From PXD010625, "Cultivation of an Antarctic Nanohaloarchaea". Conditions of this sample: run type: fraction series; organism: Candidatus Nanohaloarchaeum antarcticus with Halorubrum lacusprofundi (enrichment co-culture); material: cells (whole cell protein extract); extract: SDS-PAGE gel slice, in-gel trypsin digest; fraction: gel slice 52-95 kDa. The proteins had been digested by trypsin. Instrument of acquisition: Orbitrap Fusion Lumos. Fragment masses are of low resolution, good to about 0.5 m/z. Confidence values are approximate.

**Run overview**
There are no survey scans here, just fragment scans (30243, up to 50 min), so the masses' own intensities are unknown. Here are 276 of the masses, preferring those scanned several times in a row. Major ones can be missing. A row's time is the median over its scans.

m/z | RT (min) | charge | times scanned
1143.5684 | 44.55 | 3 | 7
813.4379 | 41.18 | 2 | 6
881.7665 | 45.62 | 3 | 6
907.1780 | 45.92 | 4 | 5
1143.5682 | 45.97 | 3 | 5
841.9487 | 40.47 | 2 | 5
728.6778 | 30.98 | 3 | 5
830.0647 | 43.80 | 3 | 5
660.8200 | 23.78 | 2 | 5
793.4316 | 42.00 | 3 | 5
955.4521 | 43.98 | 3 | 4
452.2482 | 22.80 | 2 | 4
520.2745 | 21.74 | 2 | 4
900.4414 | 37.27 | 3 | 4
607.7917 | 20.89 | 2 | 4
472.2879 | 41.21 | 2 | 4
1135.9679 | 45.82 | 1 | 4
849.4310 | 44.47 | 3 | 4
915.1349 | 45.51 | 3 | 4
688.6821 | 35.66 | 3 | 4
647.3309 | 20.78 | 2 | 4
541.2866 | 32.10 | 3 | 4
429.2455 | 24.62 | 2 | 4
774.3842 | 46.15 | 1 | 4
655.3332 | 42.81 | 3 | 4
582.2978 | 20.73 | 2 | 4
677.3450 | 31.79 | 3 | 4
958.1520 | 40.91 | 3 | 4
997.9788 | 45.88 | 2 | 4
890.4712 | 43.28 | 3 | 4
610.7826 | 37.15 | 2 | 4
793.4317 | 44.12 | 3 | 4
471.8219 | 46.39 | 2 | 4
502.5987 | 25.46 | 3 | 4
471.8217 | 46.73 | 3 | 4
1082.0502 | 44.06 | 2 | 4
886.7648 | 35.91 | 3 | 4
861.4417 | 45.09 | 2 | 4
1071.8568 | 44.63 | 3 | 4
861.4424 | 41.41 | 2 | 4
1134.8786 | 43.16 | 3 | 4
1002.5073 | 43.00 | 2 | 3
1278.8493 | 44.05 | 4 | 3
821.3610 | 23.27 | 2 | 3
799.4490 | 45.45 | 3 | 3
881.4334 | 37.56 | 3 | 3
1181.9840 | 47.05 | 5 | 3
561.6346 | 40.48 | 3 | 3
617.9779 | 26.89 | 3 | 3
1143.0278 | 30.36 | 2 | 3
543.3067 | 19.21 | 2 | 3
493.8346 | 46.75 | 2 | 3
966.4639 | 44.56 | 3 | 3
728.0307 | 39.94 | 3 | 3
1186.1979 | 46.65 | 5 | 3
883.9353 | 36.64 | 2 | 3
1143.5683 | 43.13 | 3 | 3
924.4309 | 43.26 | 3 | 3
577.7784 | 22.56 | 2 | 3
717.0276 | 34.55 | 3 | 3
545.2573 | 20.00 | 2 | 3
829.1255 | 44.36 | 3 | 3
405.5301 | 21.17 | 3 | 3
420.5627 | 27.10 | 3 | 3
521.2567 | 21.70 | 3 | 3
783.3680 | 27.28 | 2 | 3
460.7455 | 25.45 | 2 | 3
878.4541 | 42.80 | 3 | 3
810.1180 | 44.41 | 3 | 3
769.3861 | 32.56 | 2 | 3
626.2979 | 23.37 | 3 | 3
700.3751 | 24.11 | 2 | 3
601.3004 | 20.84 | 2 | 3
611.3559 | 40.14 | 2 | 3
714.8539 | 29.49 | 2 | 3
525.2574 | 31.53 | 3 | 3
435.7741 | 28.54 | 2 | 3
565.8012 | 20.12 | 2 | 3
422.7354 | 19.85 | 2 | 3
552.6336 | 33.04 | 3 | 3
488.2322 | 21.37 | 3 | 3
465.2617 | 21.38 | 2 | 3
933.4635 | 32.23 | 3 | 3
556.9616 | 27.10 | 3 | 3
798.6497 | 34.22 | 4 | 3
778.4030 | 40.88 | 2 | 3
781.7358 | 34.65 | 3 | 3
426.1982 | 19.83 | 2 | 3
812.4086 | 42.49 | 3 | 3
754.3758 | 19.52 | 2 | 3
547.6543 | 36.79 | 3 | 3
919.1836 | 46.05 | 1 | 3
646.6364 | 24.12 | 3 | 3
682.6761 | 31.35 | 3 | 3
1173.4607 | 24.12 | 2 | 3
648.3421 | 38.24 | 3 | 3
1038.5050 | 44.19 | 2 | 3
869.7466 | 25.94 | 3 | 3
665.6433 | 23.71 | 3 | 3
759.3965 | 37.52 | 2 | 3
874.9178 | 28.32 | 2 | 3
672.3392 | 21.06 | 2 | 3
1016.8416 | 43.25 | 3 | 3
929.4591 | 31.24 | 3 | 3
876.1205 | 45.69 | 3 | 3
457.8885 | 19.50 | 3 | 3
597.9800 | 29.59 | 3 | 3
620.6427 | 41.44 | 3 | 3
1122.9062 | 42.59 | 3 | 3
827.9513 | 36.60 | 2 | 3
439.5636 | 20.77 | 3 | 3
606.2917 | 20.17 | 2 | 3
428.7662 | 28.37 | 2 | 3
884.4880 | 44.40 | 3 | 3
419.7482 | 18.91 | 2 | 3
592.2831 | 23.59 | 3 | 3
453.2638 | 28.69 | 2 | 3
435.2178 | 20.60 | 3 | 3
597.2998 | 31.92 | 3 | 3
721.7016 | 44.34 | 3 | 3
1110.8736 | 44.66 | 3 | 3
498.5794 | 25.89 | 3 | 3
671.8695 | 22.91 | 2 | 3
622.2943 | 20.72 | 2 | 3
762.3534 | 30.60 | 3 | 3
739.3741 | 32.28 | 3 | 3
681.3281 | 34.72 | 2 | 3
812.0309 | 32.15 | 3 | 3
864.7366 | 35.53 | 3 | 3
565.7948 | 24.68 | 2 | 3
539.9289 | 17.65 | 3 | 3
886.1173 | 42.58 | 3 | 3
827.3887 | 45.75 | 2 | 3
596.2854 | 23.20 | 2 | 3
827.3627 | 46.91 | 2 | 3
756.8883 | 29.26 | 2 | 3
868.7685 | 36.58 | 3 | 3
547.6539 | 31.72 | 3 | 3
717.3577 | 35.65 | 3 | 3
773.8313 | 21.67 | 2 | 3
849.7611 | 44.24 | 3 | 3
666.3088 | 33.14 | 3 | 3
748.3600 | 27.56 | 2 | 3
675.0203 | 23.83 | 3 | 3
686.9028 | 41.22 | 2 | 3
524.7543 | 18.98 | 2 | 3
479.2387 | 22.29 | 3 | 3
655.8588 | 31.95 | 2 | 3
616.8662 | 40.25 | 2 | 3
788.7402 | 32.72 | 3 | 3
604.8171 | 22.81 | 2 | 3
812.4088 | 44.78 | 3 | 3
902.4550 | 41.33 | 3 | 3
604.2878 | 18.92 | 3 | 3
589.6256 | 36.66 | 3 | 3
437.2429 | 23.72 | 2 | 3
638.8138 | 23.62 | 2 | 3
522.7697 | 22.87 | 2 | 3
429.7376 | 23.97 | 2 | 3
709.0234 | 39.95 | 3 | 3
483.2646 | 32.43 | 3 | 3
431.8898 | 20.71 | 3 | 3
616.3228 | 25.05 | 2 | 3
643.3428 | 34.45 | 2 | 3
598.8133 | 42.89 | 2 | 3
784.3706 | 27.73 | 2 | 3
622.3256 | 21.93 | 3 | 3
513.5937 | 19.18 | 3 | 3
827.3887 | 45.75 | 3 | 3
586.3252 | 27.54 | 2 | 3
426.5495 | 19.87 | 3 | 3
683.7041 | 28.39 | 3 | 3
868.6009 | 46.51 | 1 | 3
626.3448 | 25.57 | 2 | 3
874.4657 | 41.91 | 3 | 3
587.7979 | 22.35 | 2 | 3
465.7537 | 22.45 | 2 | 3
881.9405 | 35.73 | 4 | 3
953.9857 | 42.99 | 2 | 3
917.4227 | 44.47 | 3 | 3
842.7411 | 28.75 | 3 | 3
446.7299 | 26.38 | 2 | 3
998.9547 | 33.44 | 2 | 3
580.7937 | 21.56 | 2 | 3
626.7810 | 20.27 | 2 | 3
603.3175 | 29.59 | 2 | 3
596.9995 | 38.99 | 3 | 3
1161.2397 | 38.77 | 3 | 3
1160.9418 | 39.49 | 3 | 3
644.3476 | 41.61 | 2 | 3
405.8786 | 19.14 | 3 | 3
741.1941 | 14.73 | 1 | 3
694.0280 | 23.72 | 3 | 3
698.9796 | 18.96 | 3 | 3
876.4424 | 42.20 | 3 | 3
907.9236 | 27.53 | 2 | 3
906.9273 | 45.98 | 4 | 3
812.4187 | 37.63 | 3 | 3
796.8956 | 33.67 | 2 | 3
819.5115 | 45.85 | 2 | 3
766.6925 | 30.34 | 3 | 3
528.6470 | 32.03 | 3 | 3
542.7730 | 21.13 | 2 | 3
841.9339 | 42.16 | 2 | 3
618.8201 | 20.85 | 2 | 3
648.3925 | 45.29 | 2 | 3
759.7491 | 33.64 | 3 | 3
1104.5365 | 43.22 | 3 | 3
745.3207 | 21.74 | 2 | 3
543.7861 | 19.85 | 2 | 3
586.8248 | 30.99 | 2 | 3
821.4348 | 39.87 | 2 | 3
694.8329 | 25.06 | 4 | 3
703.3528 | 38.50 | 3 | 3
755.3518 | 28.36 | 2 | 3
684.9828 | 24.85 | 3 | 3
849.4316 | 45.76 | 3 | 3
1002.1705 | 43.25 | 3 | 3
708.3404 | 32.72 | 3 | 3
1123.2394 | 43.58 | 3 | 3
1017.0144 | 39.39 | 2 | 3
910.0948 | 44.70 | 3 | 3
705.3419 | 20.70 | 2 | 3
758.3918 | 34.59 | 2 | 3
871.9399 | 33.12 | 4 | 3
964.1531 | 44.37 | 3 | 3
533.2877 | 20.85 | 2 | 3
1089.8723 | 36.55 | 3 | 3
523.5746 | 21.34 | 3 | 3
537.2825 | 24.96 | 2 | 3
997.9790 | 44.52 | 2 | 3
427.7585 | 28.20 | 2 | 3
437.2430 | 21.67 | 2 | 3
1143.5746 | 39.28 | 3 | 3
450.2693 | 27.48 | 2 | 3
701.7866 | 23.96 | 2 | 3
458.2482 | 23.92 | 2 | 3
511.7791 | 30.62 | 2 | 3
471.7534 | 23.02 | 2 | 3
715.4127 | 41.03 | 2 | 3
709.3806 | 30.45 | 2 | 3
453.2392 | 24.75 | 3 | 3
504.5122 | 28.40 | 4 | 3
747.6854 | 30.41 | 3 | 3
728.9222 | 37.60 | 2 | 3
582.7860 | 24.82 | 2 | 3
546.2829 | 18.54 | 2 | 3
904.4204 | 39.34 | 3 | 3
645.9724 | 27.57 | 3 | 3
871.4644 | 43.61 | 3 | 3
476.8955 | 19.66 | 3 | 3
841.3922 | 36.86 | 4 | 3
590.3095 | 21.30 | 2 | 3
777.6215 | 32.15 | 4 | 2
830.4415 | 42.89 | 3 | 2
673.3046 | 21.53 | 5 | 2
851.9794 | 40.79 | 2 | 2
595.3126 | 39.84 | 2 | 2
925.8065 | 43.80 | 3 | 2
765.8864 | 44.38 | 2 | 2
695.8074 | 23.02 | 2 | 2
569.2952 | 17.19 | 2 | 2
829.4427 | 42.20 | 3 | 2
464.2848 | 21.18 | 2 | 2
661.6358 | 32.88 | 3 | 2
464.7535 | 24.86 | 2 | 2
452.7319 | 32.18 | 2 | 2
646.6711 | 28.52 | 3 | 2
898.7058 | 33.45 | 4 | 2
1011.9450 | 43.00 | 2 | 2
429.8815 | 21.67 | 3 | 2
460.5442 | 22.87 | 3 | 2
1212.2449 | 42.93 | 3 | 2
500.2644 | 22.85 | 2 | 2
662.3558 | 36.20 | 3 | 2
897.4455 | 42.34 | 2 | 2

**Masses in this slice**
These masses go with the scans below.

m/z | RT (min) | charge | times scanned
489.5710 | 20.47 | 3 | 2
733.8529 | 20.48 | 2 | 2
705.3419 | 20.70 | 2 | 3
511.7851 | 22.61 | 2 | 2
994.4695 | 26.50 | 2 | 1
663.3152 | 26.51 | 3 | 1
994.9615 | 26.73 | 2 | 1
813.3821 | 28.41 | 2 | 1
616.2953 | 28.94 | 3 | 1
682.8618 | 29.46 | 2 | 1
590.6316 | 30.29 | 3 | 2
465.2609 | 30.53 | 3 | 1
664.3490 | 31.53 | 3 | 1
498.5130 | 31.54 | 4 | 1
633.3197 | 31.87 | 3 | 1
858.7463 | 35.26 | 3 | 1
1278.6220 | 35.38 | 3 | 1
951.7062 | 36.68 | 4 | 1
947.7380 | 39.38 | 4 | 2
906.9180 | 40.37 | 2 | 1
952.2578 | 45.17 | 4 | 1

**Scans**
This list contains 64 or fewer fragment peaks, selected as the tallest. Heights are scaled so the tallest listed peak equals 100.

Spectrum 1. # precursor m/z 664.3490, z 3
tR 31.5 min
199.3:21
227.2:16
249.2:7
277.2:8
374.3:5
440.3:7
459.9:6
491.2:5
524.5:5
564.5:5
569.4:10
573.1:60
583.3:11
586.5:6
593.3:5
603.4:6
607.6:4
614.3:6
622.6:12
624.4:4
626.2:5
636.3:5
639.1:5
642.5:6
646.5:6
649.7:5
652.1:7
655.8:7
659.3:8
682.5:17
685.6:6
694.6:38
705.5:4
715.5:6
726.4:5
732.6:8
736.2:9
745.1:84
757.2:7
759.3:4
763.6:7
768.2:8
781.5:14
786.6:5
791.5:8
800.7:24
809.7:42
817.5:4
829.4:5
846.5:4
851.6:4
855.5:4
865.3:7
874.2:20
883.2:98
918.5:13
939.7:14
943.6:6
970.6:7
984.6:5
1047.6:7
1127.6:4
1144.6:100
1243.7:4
Assignment: LLFETGSVPEHVIEQHR (confidence 99%)
Fragment matches: 199.3 is a2+, 227.2 is b2+, 374.3 is b3+, 440.3 is y3+, 459.9 is y7++, 524.5 is y8++, 569.4 is y4+, 573.1 is y9++, 583.3 is y15-H2O+++ or y15-NH3+++, 586.5 is b5-H2O+, 622.6 is y10++, 682.5 is y5+, 694.6 is y12++, 736.2 is y13-H2O++, 745.1 is y13++, 781.5 is y6+, 800.7 is y14-H2O++, 809.7 is y14++, 829.4 is b8-H2O+, 874.2 is y15-H2O++, 883.2 is y15++, 918.5 is y7+, 939.7 is y16++, 1047.6 is y8+, 1127.6 is y9-NH3+, 1144.6 is y9+, 1243.7 is y10+

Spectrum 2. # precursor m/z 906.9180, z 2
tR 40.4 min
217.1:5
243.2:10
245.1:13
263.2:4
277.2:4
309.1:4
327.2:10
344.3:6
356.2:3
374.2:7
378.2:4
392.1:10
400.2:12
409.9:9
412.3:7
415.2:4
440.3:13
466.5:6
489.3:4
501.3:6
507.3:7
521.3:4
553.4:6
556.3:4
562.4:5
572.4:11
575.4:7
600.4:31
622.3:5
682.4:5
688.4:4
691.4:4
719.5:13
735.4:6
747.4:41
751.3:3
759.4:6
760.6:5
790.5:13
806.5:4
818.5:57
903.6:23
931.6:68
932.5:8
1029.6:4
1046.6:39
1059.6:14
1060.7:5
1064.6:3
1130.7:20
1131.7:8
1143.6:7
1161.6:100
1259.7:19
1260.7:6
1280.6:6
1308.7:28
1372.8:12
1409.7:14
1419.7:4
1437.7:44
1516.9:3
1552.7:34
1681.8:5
Assignment: RGADTVFALDDFEDEL (confidence 99%)
Fragment matches: 243.2 is y2-H2O+, 400.2 is b4+, 409.9 is b8++, 501.3 is b5+, 572.4 is a6+, 600.4 is b6+, 719.5 is a7+, 747.4 is b7+, 790.5 is a8+, 818.5 is b8+, 903.6 is a9+, 931.6 is b9+, 932.5 is b9+ iso1, 1029.6 is b10-NH3+, 1046.6 is b10+, 1143.6 is b11-H2O+, 1161.6 is b11+, 1280.6 is a12+, 1308.7 is b12+, 1409.7 is a13+, 1419.7 is b13-H2O+, 1437.7 is b13+, 1552.7 is b14+, 1681.8 is b15+

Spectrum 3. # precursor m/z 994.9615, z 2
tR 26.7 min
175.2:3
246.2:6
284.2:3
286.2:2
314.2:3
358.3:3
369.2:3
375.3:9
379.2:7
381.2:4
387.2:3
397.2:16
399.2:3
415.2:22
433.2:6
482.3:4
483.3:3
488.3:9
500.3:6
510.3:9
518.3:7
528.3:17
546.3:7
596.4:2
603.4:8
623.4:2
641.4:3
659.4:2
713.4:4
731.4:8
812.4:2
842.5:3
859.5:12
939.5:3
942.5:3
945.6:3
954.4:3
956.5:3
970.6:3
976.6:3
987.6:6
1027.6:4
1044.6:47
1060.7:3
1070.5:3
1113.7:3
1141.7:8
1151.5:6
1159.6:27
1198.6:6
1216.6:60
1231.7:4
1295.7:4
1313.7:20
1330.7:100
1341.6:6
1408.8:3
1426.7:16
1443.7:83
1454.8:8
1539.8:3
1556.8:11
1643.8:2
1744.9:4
Assignment: EDSTIINGN[+0.9840]GQQQDIEAR (confidence 99%)
Fragment matches: 175.2 is y1+, 246.2 is y2+, 314.2 is b3-H2O+, 358.3 is y3-NH3+, 375.3 is y3+, 415.2 is b4-H2O+, 433.2 is b4+, 488.3 is y4+, 518.3 is a5+, 528.3 is b5-H2O+, 546.3 is b5+, 603.4 is y5+, 641.4 is b6-H2O+, 659.4 is b6+, 731.4 is y6+, 812.4 is b8-H2O+, 842.5 is y7-NH3+, 859.5 is y7+, 987.6 is y8+, 1027.6 is y9-NH3+, 1044.6 is y9+, 1113.7 is b11-NH3+, 1141.7 is y10-H2O+, 1159.6 is y10+, 1198.6 is y11-H2O+, 1216.6 is y11+, 1313.7 is y12-NH3+, 1330.7 is y12+, 1426.7 is y13-NH3+, 1443.7 is y13+, 1539.8 is y14-NH3+, 1556.8 is y14+, 1744.9 is y16+

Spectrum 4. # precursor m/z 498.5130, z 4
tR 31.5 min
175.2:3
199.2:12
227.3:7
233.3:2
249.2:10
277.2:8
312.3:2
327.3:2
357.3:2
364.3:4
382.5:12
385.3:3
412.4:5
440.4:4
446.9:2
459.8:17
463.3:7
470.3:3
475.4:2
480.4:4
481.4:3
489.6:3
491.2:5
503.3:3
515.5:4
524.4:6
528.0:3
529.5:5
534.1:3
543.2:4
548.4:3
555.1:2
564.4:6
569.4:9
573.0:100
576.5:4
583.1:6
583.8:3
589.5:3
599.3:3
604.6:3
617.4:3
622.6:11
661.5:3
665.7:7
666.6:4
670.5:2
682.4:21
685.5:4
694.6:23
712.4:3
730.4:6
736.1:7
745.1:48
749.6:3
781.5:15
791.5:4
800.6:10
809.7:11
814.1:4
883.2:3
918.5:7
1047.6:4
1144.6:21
Same neutral mass as scan 1, in a different charge state and at about the same time. Recurring here: scan 1's y8++, y9+, y9++, y10++, y12++, y13++, y14++ and y15++.
Assignment: LLFETGSVPEHVIEQHR (confidence 99%)
Fragment matches: 175.2 is y1+, 199.2 is a2+, 227.3 is b2+, 312.3 is y2+, 382.5 is y9+++ or y6-H2O++, 440.4 is y3+, 459.8 is y7++, 475.4 is a4+, 503.3 is b4+, 524.4 is y8++, 569.4 is y4+, 573.0 is y9++, 622.6 is y10++, 661.5 is b6+, 682.4 is y5+, 694.6 is y12++, 730.4 is b7-H2O+, 745.1 is y13++, 781.5 is y6+, 800.6 is y14-H2O++, 809.7 is y14++, 883.2 is y15++, 918.5 is y7+, 1047.6 is y8+, 1144.6 is y9+

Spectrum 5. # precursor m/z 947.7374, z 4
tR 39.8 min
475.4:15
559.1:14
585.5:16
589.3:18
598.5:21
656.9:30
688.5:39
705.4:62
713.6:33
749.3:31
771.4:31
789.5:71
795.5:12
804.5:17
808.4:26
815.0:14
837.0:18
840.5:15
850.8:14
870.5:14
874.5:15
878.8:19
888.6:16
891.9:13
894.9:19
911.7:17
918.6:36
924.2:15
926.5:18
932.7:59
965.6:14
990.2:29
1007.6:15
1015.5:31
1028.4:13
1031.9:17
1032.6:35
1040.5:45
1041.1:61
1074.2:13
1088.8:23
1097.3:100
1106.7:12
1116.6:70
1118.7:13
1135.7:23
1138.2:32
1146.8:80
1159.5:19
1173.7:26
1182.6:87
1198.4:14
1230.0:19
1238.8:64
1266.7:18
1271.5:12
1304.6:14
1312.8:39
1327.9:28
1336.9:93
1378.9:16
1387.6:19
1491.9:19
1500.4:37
Assignment: HGPLALVTPETPVLAVLTDGARADETMNNVTEAQTR (confidence 99%)
Fragment matches: 475.4 is y4+, 559.1 is b11++, 589.3 is b6+, 656.9 is b13++, 688.5 is b7+, 705.4 is y6+, 713.6 is b14++, 749.3 is b15++, 789.5 is b8+, 804.5 is y7+, 918.6 is y8+, 932.7 is y17++, 990.2 is y18++, 1015.5 is b10+, 1032.6 is y9+, 1040.5 is y19++, 1097.3 is y20++, 1116.6 is b11+, 1146.8 is y21++, 1198.4 is b24++, 1238.8 is y23++, 1312.8 is b13+, 1327.9 is y25-H2O++, 1336.9 is y25++, 1378.9 is b27++, 1387.6 is y26++, 1500.4 is y28++

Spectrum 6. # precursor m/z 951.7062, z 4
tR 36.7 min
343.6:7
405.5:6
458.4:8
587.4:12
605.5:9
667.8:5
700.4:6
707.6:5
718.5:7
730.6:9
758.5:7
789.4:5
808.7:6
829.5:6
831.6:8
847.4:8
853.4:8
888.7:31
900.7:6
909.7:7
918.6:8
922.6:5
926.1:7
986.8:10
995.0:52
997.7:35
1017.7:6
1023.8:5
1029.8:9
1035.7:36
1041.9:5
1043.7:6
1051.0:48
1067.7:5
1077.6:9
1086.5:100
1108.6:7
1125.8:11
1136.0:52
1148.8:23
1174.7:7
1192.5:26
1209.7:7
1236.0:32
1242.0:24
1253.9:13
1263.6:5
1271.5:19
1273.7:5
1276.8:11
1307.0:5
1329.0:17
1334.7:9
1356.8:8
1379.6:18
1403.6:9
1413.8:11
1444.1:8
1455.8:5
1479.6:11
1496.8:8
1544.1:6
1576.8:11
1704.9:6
Assignment: EAC[+57.0215]DEIEAETDASLVALSGNLC[+57.0215]SDKKPAAINAVEGR (confidence 99%)
Fragment matches: 587.4 is b5-H2O+, 605.5 is b5+, 700.4 is b6-H2O+, 718.5 is b6+, 758.5 is y7+, 808.7 is y15++, 829.5 is b7-H2O+, 847.4 is b7+, 900.7 is y9+, 918.6 is b8+, 986.8 is y29+++ or b28-H2O+++, 997.7 is y10+, 1029.8 is b20-H2O++ or y30+++, 1041.9 is y20-H2O++, 1051.0 is y20++, 1086.5 is y21++, 1125.8 is y11+, 1136.0 is y22++, 1192.5 is y23++, 1209.7 is b23-H2O++, 1236.0 is y24++, 1253.9 is y12+, 1263.6 is b11+, 1271.5 is y25++, 1329.0 is y26++, 1334.7 is b12+, 1379.6 is y27++, 1444.1 is y28++ or b27-H2O++, 1455.8 is y14+, 1479.6 is y29++ or b28-H2O++, 1544.1 is y30++, 1704.9 is b16+

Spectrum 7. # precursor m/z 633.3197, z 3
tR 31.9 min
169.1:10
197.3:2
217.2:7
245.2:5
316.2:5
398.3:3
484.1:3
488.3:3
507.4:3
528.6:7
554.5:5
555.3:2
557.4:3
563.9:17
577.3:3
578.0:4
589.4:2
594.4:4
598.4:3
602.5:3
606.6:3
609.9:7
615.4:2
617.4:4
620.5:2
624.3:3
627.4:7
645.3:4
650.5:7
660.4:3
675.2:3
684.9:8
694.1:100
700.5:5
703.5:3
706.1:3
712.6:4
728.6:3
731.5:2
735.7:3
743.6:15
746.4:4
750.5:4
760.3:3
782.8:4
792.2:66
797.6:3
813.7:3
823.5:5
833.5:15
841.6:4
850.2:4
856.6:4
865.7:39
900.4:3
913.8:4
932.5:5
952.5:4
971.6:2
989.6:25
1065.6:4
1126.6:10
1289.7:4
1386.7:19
Assignment: APFPVPYHGVSEEEALR (confidence 99%)
Fragment matches: 169.1 is b2+, 316.2 is b3+, 488.3 is y4+, 563.9 is y10++, 617.4 is y5+, 645.3 is y11++, 684.9 is y12-H2O++, 694.1 is y12++, 706.1 is b13++, 743.6 is y13++, 746.4 is y6+, 792.2 is y14++, 833.5 is y7+, 865.7 is y15++, 932.5 is y8+, 971.6 is y9-H2O+, 989.6 is y9+, 1065.6 is b10+, 1126.6 is y10+, 1289.7 is y11+, 1386.7 is y12+

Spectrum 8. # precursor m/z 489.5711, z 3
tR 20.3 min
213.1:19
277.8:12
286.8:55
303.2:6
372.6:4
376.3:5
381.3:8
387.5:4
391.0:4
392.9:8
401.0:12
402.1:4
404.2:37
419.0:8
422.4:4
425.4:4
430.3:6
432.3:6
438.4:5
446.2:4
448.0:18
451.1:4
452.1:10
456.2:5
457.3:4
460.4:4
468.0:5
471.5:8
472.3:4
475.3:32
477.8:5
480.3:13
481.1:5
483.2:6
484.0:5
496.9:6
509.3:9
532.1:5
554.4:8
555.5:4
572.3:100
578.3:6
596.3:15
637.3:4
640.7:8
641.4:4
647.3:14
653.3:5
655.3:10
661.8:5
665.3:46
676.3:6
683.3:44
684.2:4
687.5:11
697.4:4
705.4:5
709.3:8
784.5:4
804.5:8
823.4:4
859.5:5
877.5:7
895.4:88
Assignment: [+57.0215]-SVHAGSSPDPATGAR (confidence 35%) / SVH[+57.0215]AGSSPDPATGAR (confidence 35%)
These differ only in where the modification sits.
Fragment matches (best match): 286.8 is y6++, 303.2 is y3+, 381.3 is b3+, 392.9 is y8++, 404.2 is y4+, 448.0 is b9++, 452.1 is b4+, 475.3 is y5+, 496.9 is b10++, 509.3 is b5+, 554.4 is y6-H2O+, 555.5 is y6-H2O+ iso1, 572.3 is y6+, 578.3 is b6-H2O+, 596.3 is b6+, 647.3 is b14++, 661.8 is y14++, 665.3 is b7-H2O+, 683.3 is b7+, 684.2 is b7+ iso1, 687.5 is y7+, 784.5 is y8+, 895.4 is b9+

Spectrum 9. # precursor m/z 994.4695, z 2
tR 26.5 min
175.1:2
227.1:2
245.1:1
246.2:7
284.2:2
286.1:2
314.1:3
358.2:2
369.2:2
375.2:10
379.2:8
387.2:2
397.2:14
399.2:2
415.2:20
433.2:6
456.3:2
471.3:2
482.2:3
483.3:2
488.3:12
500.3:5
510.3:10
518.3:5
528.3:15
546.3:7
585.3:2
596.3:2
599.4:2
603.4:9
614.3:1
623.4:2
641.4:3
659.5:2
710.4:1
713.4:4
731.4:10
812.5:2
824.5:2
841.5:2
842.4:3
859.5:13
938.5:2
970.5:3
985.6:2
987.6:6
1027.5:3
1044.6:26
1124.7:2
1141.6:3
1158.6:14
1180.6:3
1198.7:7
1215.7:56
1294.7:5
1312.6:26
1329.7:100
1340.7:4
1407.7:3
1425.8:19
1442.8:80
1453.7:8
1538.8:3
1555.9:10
Relative to scan 3, this peptide measures about 0.98 Da lighter. Recurring here: that scan's y2+, y3+, y4+, y5+, y6+, y7+, y8+ and y9+.
Assignment: EDSTIINGNGQQQDIEAR (confidence 99%)
Fragment matches: 175.1 is y1+, 227.1 is b2-H2O+, 245.1 is b2+, 246.2 is y2+, 314.1 is b3-H2O+, 358.2 is y3-NH3+, 375.2 is y3+, 415.2 is b4-H2O+, 433.2 is b4+, 471.3 is y4-NH3+, 488.3 is y4+, 518.3 is a5+, 528.3 is b5-H2O+, 546.3 is b5+, 585.3 is y5-H2O+, 603.4 is y5+, 641.4 is b6-H2O+, 713.4 is y6-H2O+, 731.4 is y6+, 841.5 is y7-H2O+, 842.4 is y7-NH3+, 859.5 is y7+, 970.5 is y8-NH3+, 985.6 is prec-H2O++, 987.6 is y8+, 1027.5 is y9-NH3+, 1044.6 is y9+, 1141.6 is y10-NH3+, 1158.6 is y10+, 1198.7 is y11-NH3+, 1215.7 is y11+, 1312.6 is y12-NH3+, 1329.7 is y12+, 1425.8 is y13-NH3+, 1442.8 is y13+, 1538.8 is y14-NH3+, 1555.9 is y14+

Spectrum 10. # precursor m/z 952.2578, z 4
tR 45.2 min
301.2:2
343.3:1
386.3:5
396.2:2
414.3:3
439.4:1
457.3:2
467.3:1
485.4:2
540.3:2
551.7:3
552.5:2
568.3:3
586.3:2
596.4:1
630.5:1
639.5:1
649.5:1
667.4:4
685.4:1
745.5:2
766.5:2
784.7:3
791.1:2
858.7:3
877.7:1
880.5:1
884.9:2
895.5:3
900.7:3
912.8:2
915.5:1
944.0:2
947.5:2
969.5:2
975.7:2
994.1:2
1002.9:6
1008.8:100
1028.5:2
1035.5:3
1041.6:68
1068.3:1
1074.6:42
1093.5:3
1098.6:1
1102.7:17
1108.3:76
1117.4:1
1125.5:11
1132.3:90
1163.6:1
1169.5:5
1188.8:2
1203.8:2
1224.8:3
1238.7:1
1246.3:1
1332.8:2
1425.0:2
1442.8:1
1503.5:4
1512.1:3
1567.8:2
Assignment: IVEYFETGSIEELEALRSELPADIGALTAVEGVGPK selected as M+3 (confidence 55%) / KLGQETVFVSGTDMHGTPIAVQAIEAGVGPLDLGLER (confidence 30%) / AGDGLATVVPNETVMREELAATPEVIGEAVQTILRR (confidence 5%)
Different peptides fit this precursor.
Fragment matches (best match): 568.3 is y6-H2O+, 667.4 is y7-H2O+, 1041.6 is y11+, 1512.1 is y30++

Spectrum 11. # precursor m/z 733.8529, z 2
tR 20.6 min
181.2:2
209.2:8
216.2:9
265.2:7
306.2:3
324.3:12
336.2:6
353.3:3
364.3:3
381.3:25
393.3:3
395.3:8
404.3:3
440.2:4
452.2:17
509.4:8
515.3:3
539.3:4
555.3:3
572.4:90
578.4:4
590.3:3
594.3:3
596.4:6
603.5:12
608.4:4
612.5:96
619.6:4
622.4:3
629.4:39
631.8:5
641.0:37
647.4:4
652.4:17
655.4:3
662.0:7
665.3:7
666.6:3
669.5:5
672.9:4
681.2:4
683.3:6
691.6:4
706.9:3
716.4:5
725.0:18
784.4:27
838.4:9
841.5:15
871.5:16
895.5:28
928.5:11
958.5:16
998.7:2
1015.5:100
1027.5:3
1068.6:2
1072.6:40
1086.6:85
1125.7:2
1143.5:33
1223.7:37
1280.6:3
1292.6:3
Assignment: SVH[+57.0215]AGSSPDPATGAR (confidence 40%) / [+57.0215]-SVHAGSSPDPATGAR (confidence 30%)
These differ only in where the modification sits.
Fragment matches (best match): 353.3 is a3+, 381.3 is b3+, 404.3 is y4+, 452.2 is b4+, 509.4 is b5+, 555.3 is y6-NH3+, 572.4 is y6+, 578.4 is b6-H2O+, 596.4 is b6+, 641.0 is y13++, 655.4 is a7+, 665.3 is b7-H2O+, 669.5 is y7-H2O+, 683.3 is b7+, 725.0 is prec-H2O++, 784.4 is y8+, 871.5 is y9+, 895.5 is b9+, 958.5 is y10+, 1015.5 is y11+, 1068.6 is y12-H2O+, 1086.6 is y12+, 1280.6 is y13+, 1292.6 is b14+

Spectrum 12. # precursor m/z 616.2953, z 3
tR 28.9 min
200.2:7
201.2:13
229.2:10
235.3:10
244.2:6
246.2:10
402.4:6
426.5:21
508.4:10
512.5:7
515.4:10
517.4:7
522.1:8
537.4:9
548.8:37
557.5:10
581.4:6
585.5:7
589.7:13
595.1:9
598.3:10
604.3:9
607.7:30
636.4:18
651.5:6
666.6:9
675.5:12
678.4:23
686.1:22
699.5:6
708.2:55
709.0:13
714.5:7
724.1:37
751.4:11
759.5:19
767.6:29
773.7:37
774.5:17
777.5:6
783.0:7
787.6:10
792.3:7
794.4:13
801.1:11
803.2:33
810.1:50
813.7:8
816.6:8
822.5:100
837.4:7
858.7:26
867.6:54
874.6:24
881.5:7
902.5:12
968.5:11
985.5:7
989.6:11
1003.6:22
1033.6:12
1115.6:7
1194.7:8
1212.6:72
Assignment: LDTAPHPFSSGTQFDAR (confidence 99%)
Fragment matches: 201.2 is a2+ or b4++, 229.2 is b2+, 246.2 is y2+, 508.4 is y4+, 636.4 is y5+, 666.6 is y12-H2O++, 675.5 is y12++, 714.5 is b7-H2O+, 724.1 is y13++, 759.5 is y14++, 777.5 is y7-NH3+, 792.3 is b15-H2O++, 794.4 is y7+, 810.1 is y15++, 858.7 is y16-H2O++, 867.6 is y16++, 881.5 is y8+, 968.5 is y9+, 1115.6 is y10+, 1194.7 is y11-H2O+, 1212.6 is y11+

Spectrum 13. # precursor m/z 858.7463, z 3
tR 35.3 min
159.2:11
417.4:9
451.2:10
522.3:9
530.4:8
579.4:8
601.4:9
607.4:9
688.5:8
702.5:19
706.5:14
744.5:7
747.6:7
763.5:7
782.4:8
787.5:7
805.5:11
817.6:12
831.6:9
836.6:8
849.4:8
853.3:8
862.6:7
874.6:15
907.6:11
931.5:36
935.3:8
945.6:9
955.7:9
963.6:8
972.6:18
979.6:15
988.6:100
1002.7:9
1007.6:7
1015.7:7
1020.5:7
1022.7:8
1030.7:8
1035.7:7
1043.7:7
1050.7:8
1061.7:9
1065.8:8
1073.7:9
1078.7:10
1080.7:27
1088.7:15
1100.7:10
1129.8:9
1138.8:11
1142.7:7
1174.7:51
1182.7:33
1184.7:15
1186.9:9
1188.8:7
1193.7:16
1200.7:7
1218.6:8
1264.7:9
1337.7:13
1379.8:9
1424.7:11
Assignment: VYTDAGVVGTGESYWGGGDTAIIER selected as M+1 (confidence 99%)
Fragment matches: 159.2 is immonium W, 417.4 is y3+, 522.3 is a5+, 530.4 is y4+, 579.4 is a6+, 601.4 is y5+, 607.4 is b6+, 688.5 is b7-H2O+, 702.5 is y6+, 706.5 is b7+, 787.5 is b8-H2O+, 805.5 is b8+, 817.6 is y7+, 862.6 is b9+, 874.6 is y8+, 931.5 is y9+, 945.6 is b10-H2O+, 963.6 is b10+, 988.6 is y10+, 1002.7 is b11-H2O+, 1020.5 is b11+, 1022.7 is b21++, 1174.7 is y11+, 1218.6 is b13-H2O+, 1337.7 is y12+, 1424.7 is y13+

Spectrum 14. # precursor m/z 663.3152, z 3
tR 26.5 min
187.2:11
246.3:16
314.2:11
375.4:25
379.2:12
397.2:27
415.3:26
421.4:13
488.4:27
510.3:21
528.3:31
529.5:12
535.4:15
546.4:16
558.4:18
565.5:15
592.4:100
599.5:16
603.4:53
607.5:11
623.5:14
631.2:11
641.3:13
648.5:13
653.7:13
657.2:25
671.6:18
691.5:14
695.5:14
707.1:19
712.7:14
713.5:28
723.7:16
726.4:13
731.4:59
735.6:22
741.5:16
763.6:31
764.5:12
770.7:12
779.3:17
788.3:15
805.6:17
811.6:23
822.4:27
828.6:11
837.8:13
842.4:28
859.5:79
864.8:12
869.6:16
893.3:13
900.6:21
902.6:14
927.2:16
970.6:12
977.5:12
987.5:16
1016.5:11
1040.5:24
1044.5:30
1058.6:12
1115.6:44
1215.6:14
Same neutral mass as scan 9, at another charge and at about the same time. Recurring here: scan 9's y3+, y4+, y5+, y6+, y7+, y8+, y9+ and y11+.
Assignment: EDSTIINGNGQQQDIEAR (confidence 99%)
Fragment matches: 246.3 is y2+, 314.2 is b3-H2O+, 375.4 is y3+, 488.4 is y4+, 528.3 is b5-H2O+, 529.5 is b5-H2O+ iso1, 546.4 is b5+, 565.5 is b11++, 603.4 is y5+, 641.3 is b6-H2O+, 731.4 is y6+, 859.5 is y7+, 987.5 is y8+, 1044.5 is y9+, 1215.6 is y11+

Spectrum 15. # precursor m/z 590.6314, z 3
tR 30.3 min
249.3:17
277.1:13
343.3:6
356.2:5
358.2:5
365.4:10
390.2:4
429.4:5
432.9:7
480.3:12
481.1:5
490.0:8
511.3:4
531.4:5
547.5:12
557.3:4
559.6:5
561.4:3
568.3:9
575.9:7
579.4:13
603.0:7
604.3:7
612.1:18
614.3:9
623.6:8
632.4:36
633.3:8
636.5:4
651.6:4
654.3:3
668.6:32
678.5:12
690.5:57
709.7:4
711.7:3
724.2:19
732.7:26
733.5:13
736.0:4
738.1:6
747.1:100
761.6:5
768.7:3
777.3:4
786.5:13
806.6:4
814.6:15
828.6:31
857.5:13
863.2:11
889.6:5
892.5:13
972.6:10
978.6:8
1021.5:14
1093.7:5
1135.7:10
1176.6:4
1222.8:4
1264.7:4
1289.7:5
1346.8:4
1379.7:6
Assignment: LYLDEYDAPRESLGK selected as M+1 (confidence 99%)
Fragment matches: 249.3 is a2+, 277.1 is b2+, 390.2 is b3+, 429.4 is y8++, 568.3 is y10++, 632.4 is y11++, 690.5 is y12++, 747.1 is y13++, 786.5 is y7+, 828.6 is y14++, 857.5 is y8+, 972.6 is y9+, 1135.7 is y10+, 1264.7 is y11+, 1379.7 is y12+

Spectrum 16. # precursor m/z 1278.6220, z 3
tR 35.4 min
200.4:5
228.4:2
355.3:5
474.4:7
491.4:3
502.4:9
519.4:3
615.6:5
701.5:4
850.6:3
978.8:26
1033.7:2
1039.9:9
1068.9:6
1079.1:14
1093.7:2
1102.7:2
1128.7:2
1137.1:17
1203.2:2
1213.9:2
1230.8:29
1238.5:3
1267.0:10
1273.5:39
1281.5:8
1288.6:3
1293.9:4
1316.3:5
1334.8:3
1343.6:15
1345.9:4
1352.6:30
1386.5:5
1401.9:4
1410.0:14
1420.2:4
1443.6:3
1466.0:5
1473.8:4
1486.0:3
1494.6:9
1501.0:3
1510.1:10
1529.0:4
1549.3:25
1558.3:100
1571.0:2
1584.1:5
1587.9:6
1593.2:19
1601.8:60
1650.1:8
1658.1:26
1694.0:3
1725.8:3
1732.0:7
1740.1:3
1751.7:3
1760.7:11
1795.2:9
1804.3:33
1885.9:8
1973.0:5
Assignment: QVSGFLSPSIDAASSDDSVRQVLEDHDYRIDVNAK (confidence 99%)
Fragment matches: 228.4 is b2+, 355.3 is b4-NH3+, 491.4 is a5+, 502.4 is b5-NH3+, 519.4 is b5+, 615.6 is b6-NH3+, 701.5 is b7-H2O+, 978.8 is y8+, 1079.1 is y18++, 1093.7 is y9+, 1203.2 is y33+++, 1230.8 is y10+, 1281.5 is y22++, 1293.9 is b25-H2O++, 1345.9 is y11+, 1352.6 is y24++, 1410.0 is y25++, 1501.0 is y27-H2O++, 1510.1 is y27++, 1549.3 is y28-H2O++, 1558.3 is y28++, 1571.0 is y13-NH3+, 1587.9 is y13+, 1593.2 is y29-H2O++, 1601.8 is y29++, 1732.0 is y31++, 1760.7 is y32++, 1795.2 is y33-H2O++, 1804.3 is y33++

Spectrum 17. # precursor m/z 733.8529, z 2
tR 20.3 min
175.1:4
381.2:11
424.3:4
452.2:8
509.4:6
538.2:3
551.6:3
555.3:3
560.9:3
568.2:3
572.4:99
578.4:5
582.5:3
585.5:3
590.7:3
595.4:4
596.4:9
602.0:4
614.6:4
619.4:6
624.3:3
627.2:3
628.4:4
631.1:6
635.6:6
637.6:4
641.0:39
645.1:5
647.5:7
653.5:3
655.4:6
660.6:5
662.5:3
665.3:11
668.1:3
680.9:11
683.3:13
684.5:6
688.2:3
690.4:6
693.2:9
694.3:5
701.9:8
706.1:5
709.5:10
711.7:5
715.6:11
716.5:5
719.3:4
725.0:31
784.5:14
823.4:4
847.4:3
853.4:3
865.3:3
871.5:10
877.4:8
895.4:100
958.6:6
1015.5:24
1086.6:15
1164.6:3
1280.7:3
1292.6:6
Assignment: SVH[+57.0215]AGSSPDPATGAR (confidence 90%)
Fragment matches: 175.1 is y1+, 381.2 is b3+, 424.3 is a4+, 452.2 is b4+, 509.4 is b5+, 555.3 is y6-NH3+, 572.4 is y6+, 578.4 is b6-H2O+, 596.4 is b6+, 641.0 is y13++, 655.4 is a7+, 665.3 is b7-H2O+, 683.3 is b7+, 684.5 is b7+ iso1, 690.4 is y14++, 725.0 is prec-H2O++, 784.5 is y8+, 853.4 is y9-H2O+, 871.5 is y9+, 877.4 is b9-H2O+, 895.4 is b9+, 958.6 is y10+, 1015.5 is y11+, 1086.6 is y12+, 1164.6 is b12+, 1280.7 is y13+, 1292.6 is b14+

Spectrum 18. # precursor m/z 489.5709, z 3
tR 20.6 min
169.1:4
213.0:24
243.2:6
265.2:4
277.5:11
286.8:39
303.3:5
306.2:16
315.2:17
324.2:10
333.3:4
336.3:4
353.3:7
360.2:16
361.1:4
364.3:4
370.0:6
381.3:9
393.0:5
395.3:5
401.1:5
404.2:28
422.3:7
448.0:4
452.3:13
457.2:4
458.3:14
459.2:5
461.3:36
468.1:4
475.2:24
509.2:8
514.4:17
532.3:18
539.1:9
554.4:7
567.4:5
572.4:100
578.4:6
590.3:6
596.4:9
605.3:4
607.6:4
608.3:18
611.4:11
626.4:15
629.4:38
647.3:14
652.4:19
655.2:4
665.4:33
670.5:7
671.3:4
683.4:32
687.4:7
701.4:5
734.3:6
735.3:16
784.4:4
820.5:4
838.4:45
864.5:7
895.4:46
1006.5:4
Assignment: no confident match

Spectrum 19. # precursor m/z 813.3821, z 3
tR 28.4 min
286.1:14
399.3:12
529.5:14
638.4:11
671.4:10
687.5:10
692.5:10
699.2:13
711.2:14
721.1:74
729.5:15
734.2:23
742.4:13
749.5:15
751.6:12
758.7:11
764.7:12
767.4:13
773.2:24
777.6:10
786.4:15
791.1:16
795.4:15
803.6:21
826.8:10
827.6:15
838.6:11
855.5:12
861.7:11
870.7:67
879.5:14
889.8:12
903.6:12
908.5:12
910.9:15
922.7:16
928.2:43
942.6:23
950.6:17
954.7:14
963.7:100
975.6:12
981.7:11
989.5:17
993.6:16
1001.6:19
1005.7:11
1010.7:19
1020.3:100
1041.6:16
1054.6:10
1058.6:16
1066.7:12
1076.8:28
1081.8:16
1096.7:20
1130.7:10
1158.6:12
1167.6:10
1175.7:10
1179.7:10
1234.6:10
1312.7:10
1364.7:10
Assignment: NGNIIADSGEGYASESNARDAIGR selected as M+1 (confidence 90%)
Fragment matches: 286.1 is b3+, 399.3 is b4+ or y4-NH3+, 687.5 is y6+, 734.2 is y14++, 767.4 is b8-H2O+, 826.8 is y16++, 855.5 is y8-NH3+, 870.7 is y17++, 928.2 is y18++, 942.6 is y9-NH3+, 963.7 is y19++, 1020.3 is y20++, 1076.8 is y21++, 1158.6 is y11-NH3+, 1175.7 is y11+

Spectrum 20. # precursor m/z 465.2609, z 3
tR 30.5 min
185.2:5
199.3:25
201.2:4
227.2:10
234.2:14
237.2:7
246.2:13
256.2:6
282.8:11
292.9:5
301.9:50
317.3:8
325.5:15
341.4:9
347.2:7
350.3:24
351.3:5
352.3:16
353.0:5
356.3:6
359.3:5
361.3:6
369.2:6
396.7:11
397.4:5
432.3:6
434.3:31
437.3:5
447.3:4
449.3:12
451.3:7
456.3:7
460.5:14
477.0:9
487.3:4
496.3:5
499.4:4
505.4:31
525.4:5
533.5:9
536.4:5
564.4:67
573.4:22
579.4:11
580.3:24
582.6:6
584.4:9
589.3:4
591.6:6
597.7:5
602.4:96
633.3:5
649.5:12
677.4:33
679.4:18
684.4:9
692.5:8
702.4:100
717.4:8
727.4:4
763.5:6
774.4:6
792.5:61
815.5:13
Assignment: IVHVDIDPASISK (confidence 99%)
Fragment matches: 185.2 is a2+, 234.2 is y2+, 282.8 is b5++, 301.9 is y6++, 347.2 is y3+, 350.3 is b3+ or y7-H2O++, 359.3 is y7++, 396.7 is b7++, 434.3 is y4+, 449.3 is b4+, 487.3 is y5-H2O+, 505.4 is y5+, 536.4 is a5+, 564.4 is b5+, 584.4 is y6-H2O+, 591.6 is y11++, 602.4 is y6+, 677.4 is b6+, 717.4 is y7+, 792.5 is b7+

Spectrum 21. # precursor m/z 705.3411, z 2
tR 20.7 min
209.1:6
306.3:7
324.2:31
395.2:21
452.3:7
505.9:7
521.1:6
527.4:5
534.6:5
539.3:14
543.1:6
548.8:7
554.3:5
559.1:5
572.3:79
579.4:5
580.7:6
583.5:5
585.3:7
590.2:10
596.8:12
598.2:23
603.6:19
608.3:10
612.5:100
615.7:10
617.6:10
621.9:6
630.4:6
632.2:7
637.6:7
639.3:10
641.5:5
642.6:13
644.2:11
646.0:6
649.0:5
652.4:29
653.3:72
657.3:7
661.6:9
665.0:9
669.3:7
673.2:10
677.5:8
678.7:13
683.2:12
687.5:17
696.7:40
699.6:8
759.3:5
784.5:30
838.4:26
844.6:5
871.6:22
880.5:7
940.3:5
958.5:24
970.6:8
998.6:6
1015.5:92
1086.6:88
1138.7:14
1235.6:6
Relative to scan 17, this peptide measures about 57.02 Da lighter. Recurring here: scan 17's y6+, y8+, y9+, y10+, y11+ and y12+. Shifted by that mass: that scan's b3+ to 324.2, b4+ to 395.2, b5+ to 452.3, b6+ to 539.3, b9+ to 838.4.
Assignment: SVHAGSSPDPATGAR (confidence 99%)
Fragment matches: 306.3 is b3-H2O+, 324.2 is b3+, 395.2 is b4+, 452.3 is b5+, 539.3 is b6+, 572.3 is y6+, 608.3 is b7-H2O+, 612.5 is y13++, 669.3 is y7-H2O+, 687.5 is y7+, 696.7 is prec-H2O++, 784.5 is y8+, 838.4 is b9+, 871.6 is y9+, 958.5 is y10+, 998.6 is y11-NH3+, 1015.5 is y11+, 1086.6 is y12+, 1235.6 is b14+

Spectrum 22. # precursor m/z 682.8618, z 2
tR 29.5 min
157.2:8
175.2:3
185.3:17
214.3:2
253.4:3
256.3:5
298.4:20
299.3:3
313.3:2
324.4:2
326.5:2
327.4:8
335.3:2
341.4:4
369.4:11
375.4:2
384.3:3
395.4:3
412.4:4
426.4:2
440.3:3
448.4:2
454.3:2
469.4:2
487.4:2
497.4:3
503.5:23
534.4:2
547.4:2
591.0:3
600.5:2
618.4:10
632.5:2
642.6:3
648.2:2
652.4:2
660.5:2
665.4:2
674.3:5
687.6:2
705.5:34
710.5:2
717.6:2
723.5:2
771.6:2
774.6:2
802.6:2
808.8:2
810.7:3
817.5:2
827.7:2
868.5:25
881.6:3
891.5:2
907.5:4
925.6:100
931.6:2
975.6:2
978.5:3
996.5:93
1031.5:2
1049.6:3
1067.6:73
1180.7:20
Assignment: ALLAAGYSDGATVR (confidence 99%)
Fragment matches: 175.2 is y1+, 185.3 is b2+, 256.3 is y2-H2O+, 298.4 is b3+, 341.4 is a4+, 369.4 is b4+, 375.4 is y3+, 412.4 is a5+, 440.3 is b5+, 469.4 is a6+, 497.4 is b6+, 503.5 is y5+, 591.0 is y12++, 618.4 is y6+, 632.5 is a7+, 642.6 is b7-H2O+, 660.5 is b7+, 705.5 is y7+, 868.5 is y8+, 891.5 is a10+, 907.5 is y9-H2O+, 925.6 is y9+, 978.5 is y10-H2O+, 996.5 is y10+, 1049.6 is y11-H2O+, 1067.6 is y11+, 1180.7 is y12+

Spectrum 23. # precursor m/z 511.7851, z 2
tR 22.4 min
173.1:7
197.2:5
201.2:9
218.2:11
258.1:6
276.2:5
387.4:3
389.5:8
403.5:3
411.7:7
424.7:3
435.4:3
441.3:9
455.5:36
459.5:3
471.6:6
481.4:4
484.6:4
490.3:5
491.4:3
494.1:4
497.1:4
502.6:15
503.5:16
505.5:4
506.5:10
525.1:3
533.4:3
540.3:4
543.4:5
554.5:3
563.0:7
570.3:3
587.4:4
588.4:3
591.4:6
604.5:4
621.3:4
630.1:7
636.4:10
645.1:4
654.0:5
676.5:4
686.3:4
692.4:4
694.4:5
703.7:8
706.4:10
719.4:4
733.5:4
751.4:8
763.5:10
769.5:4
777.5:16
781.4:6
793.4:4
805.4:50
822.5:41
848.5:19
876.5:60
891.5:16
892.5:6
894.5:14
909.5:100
Assignment: ISGERYVAK (confidence 99%)
Fragment matches: 173.1 is a2+, 201.2 is b2+, 218.2 is y2+, 258.1 is b3+, 455.5 is y8++, 502.6 is prec-H2O++, 543.4 is b5+, 636.4 is y5+, 706.4 is b6+, 777.5 is a7+, 805.4 is b7+, 822.5 is y7+, 848.5 is a8+, 876.5 is b8+, 891.5 is y8-H2O+, 909.5 is y8+

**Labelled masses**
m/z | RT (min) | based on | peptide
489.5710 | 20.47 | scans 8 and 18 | [+57.0215]-SVHAGSSPDPATGAR (only a guess)
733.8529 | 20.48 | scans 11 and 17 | SVH[+57.0215]AGSSPDPATGAR
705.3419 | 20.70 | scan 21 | SVHAGSSPDPATGAR
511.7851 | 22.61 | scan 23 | ISGERYVAK
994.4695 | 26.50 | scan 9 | EDSTIINGNGQQQDIEAR
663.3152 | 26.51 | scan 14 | EDSTIINGNGQQQDIEAR
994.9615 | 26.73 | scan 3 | EDSTIINGN[+0.9840]GQQQDIEAR
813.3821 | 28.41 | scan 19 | NGNIIADSGEGYASESNARDAIGR selected as M+1
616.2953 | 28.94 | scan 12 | LDTAPHPFSSGTQFDAR
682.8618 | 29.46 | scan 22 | ALLAAGYSDGATVR
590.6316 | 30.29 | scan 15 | LYLDEYDAPRESLGK selected as M+1
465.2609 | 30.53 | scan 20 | IVHVDIDPASISK
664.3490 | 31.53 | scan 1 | LLFETGSVPEHVIEQHR
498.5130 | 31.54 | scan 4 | LLFETGSVPEHVIEQHR
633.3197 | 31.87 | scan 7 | APFPVPYHGVSEEEALR
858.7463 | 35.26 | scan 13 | VYTDAGVVGTGESYWGGGDTAIIER selected as M+1
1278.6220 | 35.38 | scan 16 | QVSGFLSPSIDAASSDDSVRQVLEDHDYRIDVNAK
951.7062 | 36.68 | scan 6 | EAC[+57.0215]DEIEAETDASLVALSGNLC[+57.0215]SDKKPAAINAVEGR
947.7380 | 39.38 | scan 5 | HGPLALVTPETPVLAVLTDGARADETMNNVTEAQTR
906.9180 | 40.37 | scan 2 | RGADTVFALDDFEDEL
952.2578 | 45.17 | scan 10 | IVEYFETGSIEELEALRSELPADIGALTAVEGVGPK selected as M+3 (uncertain)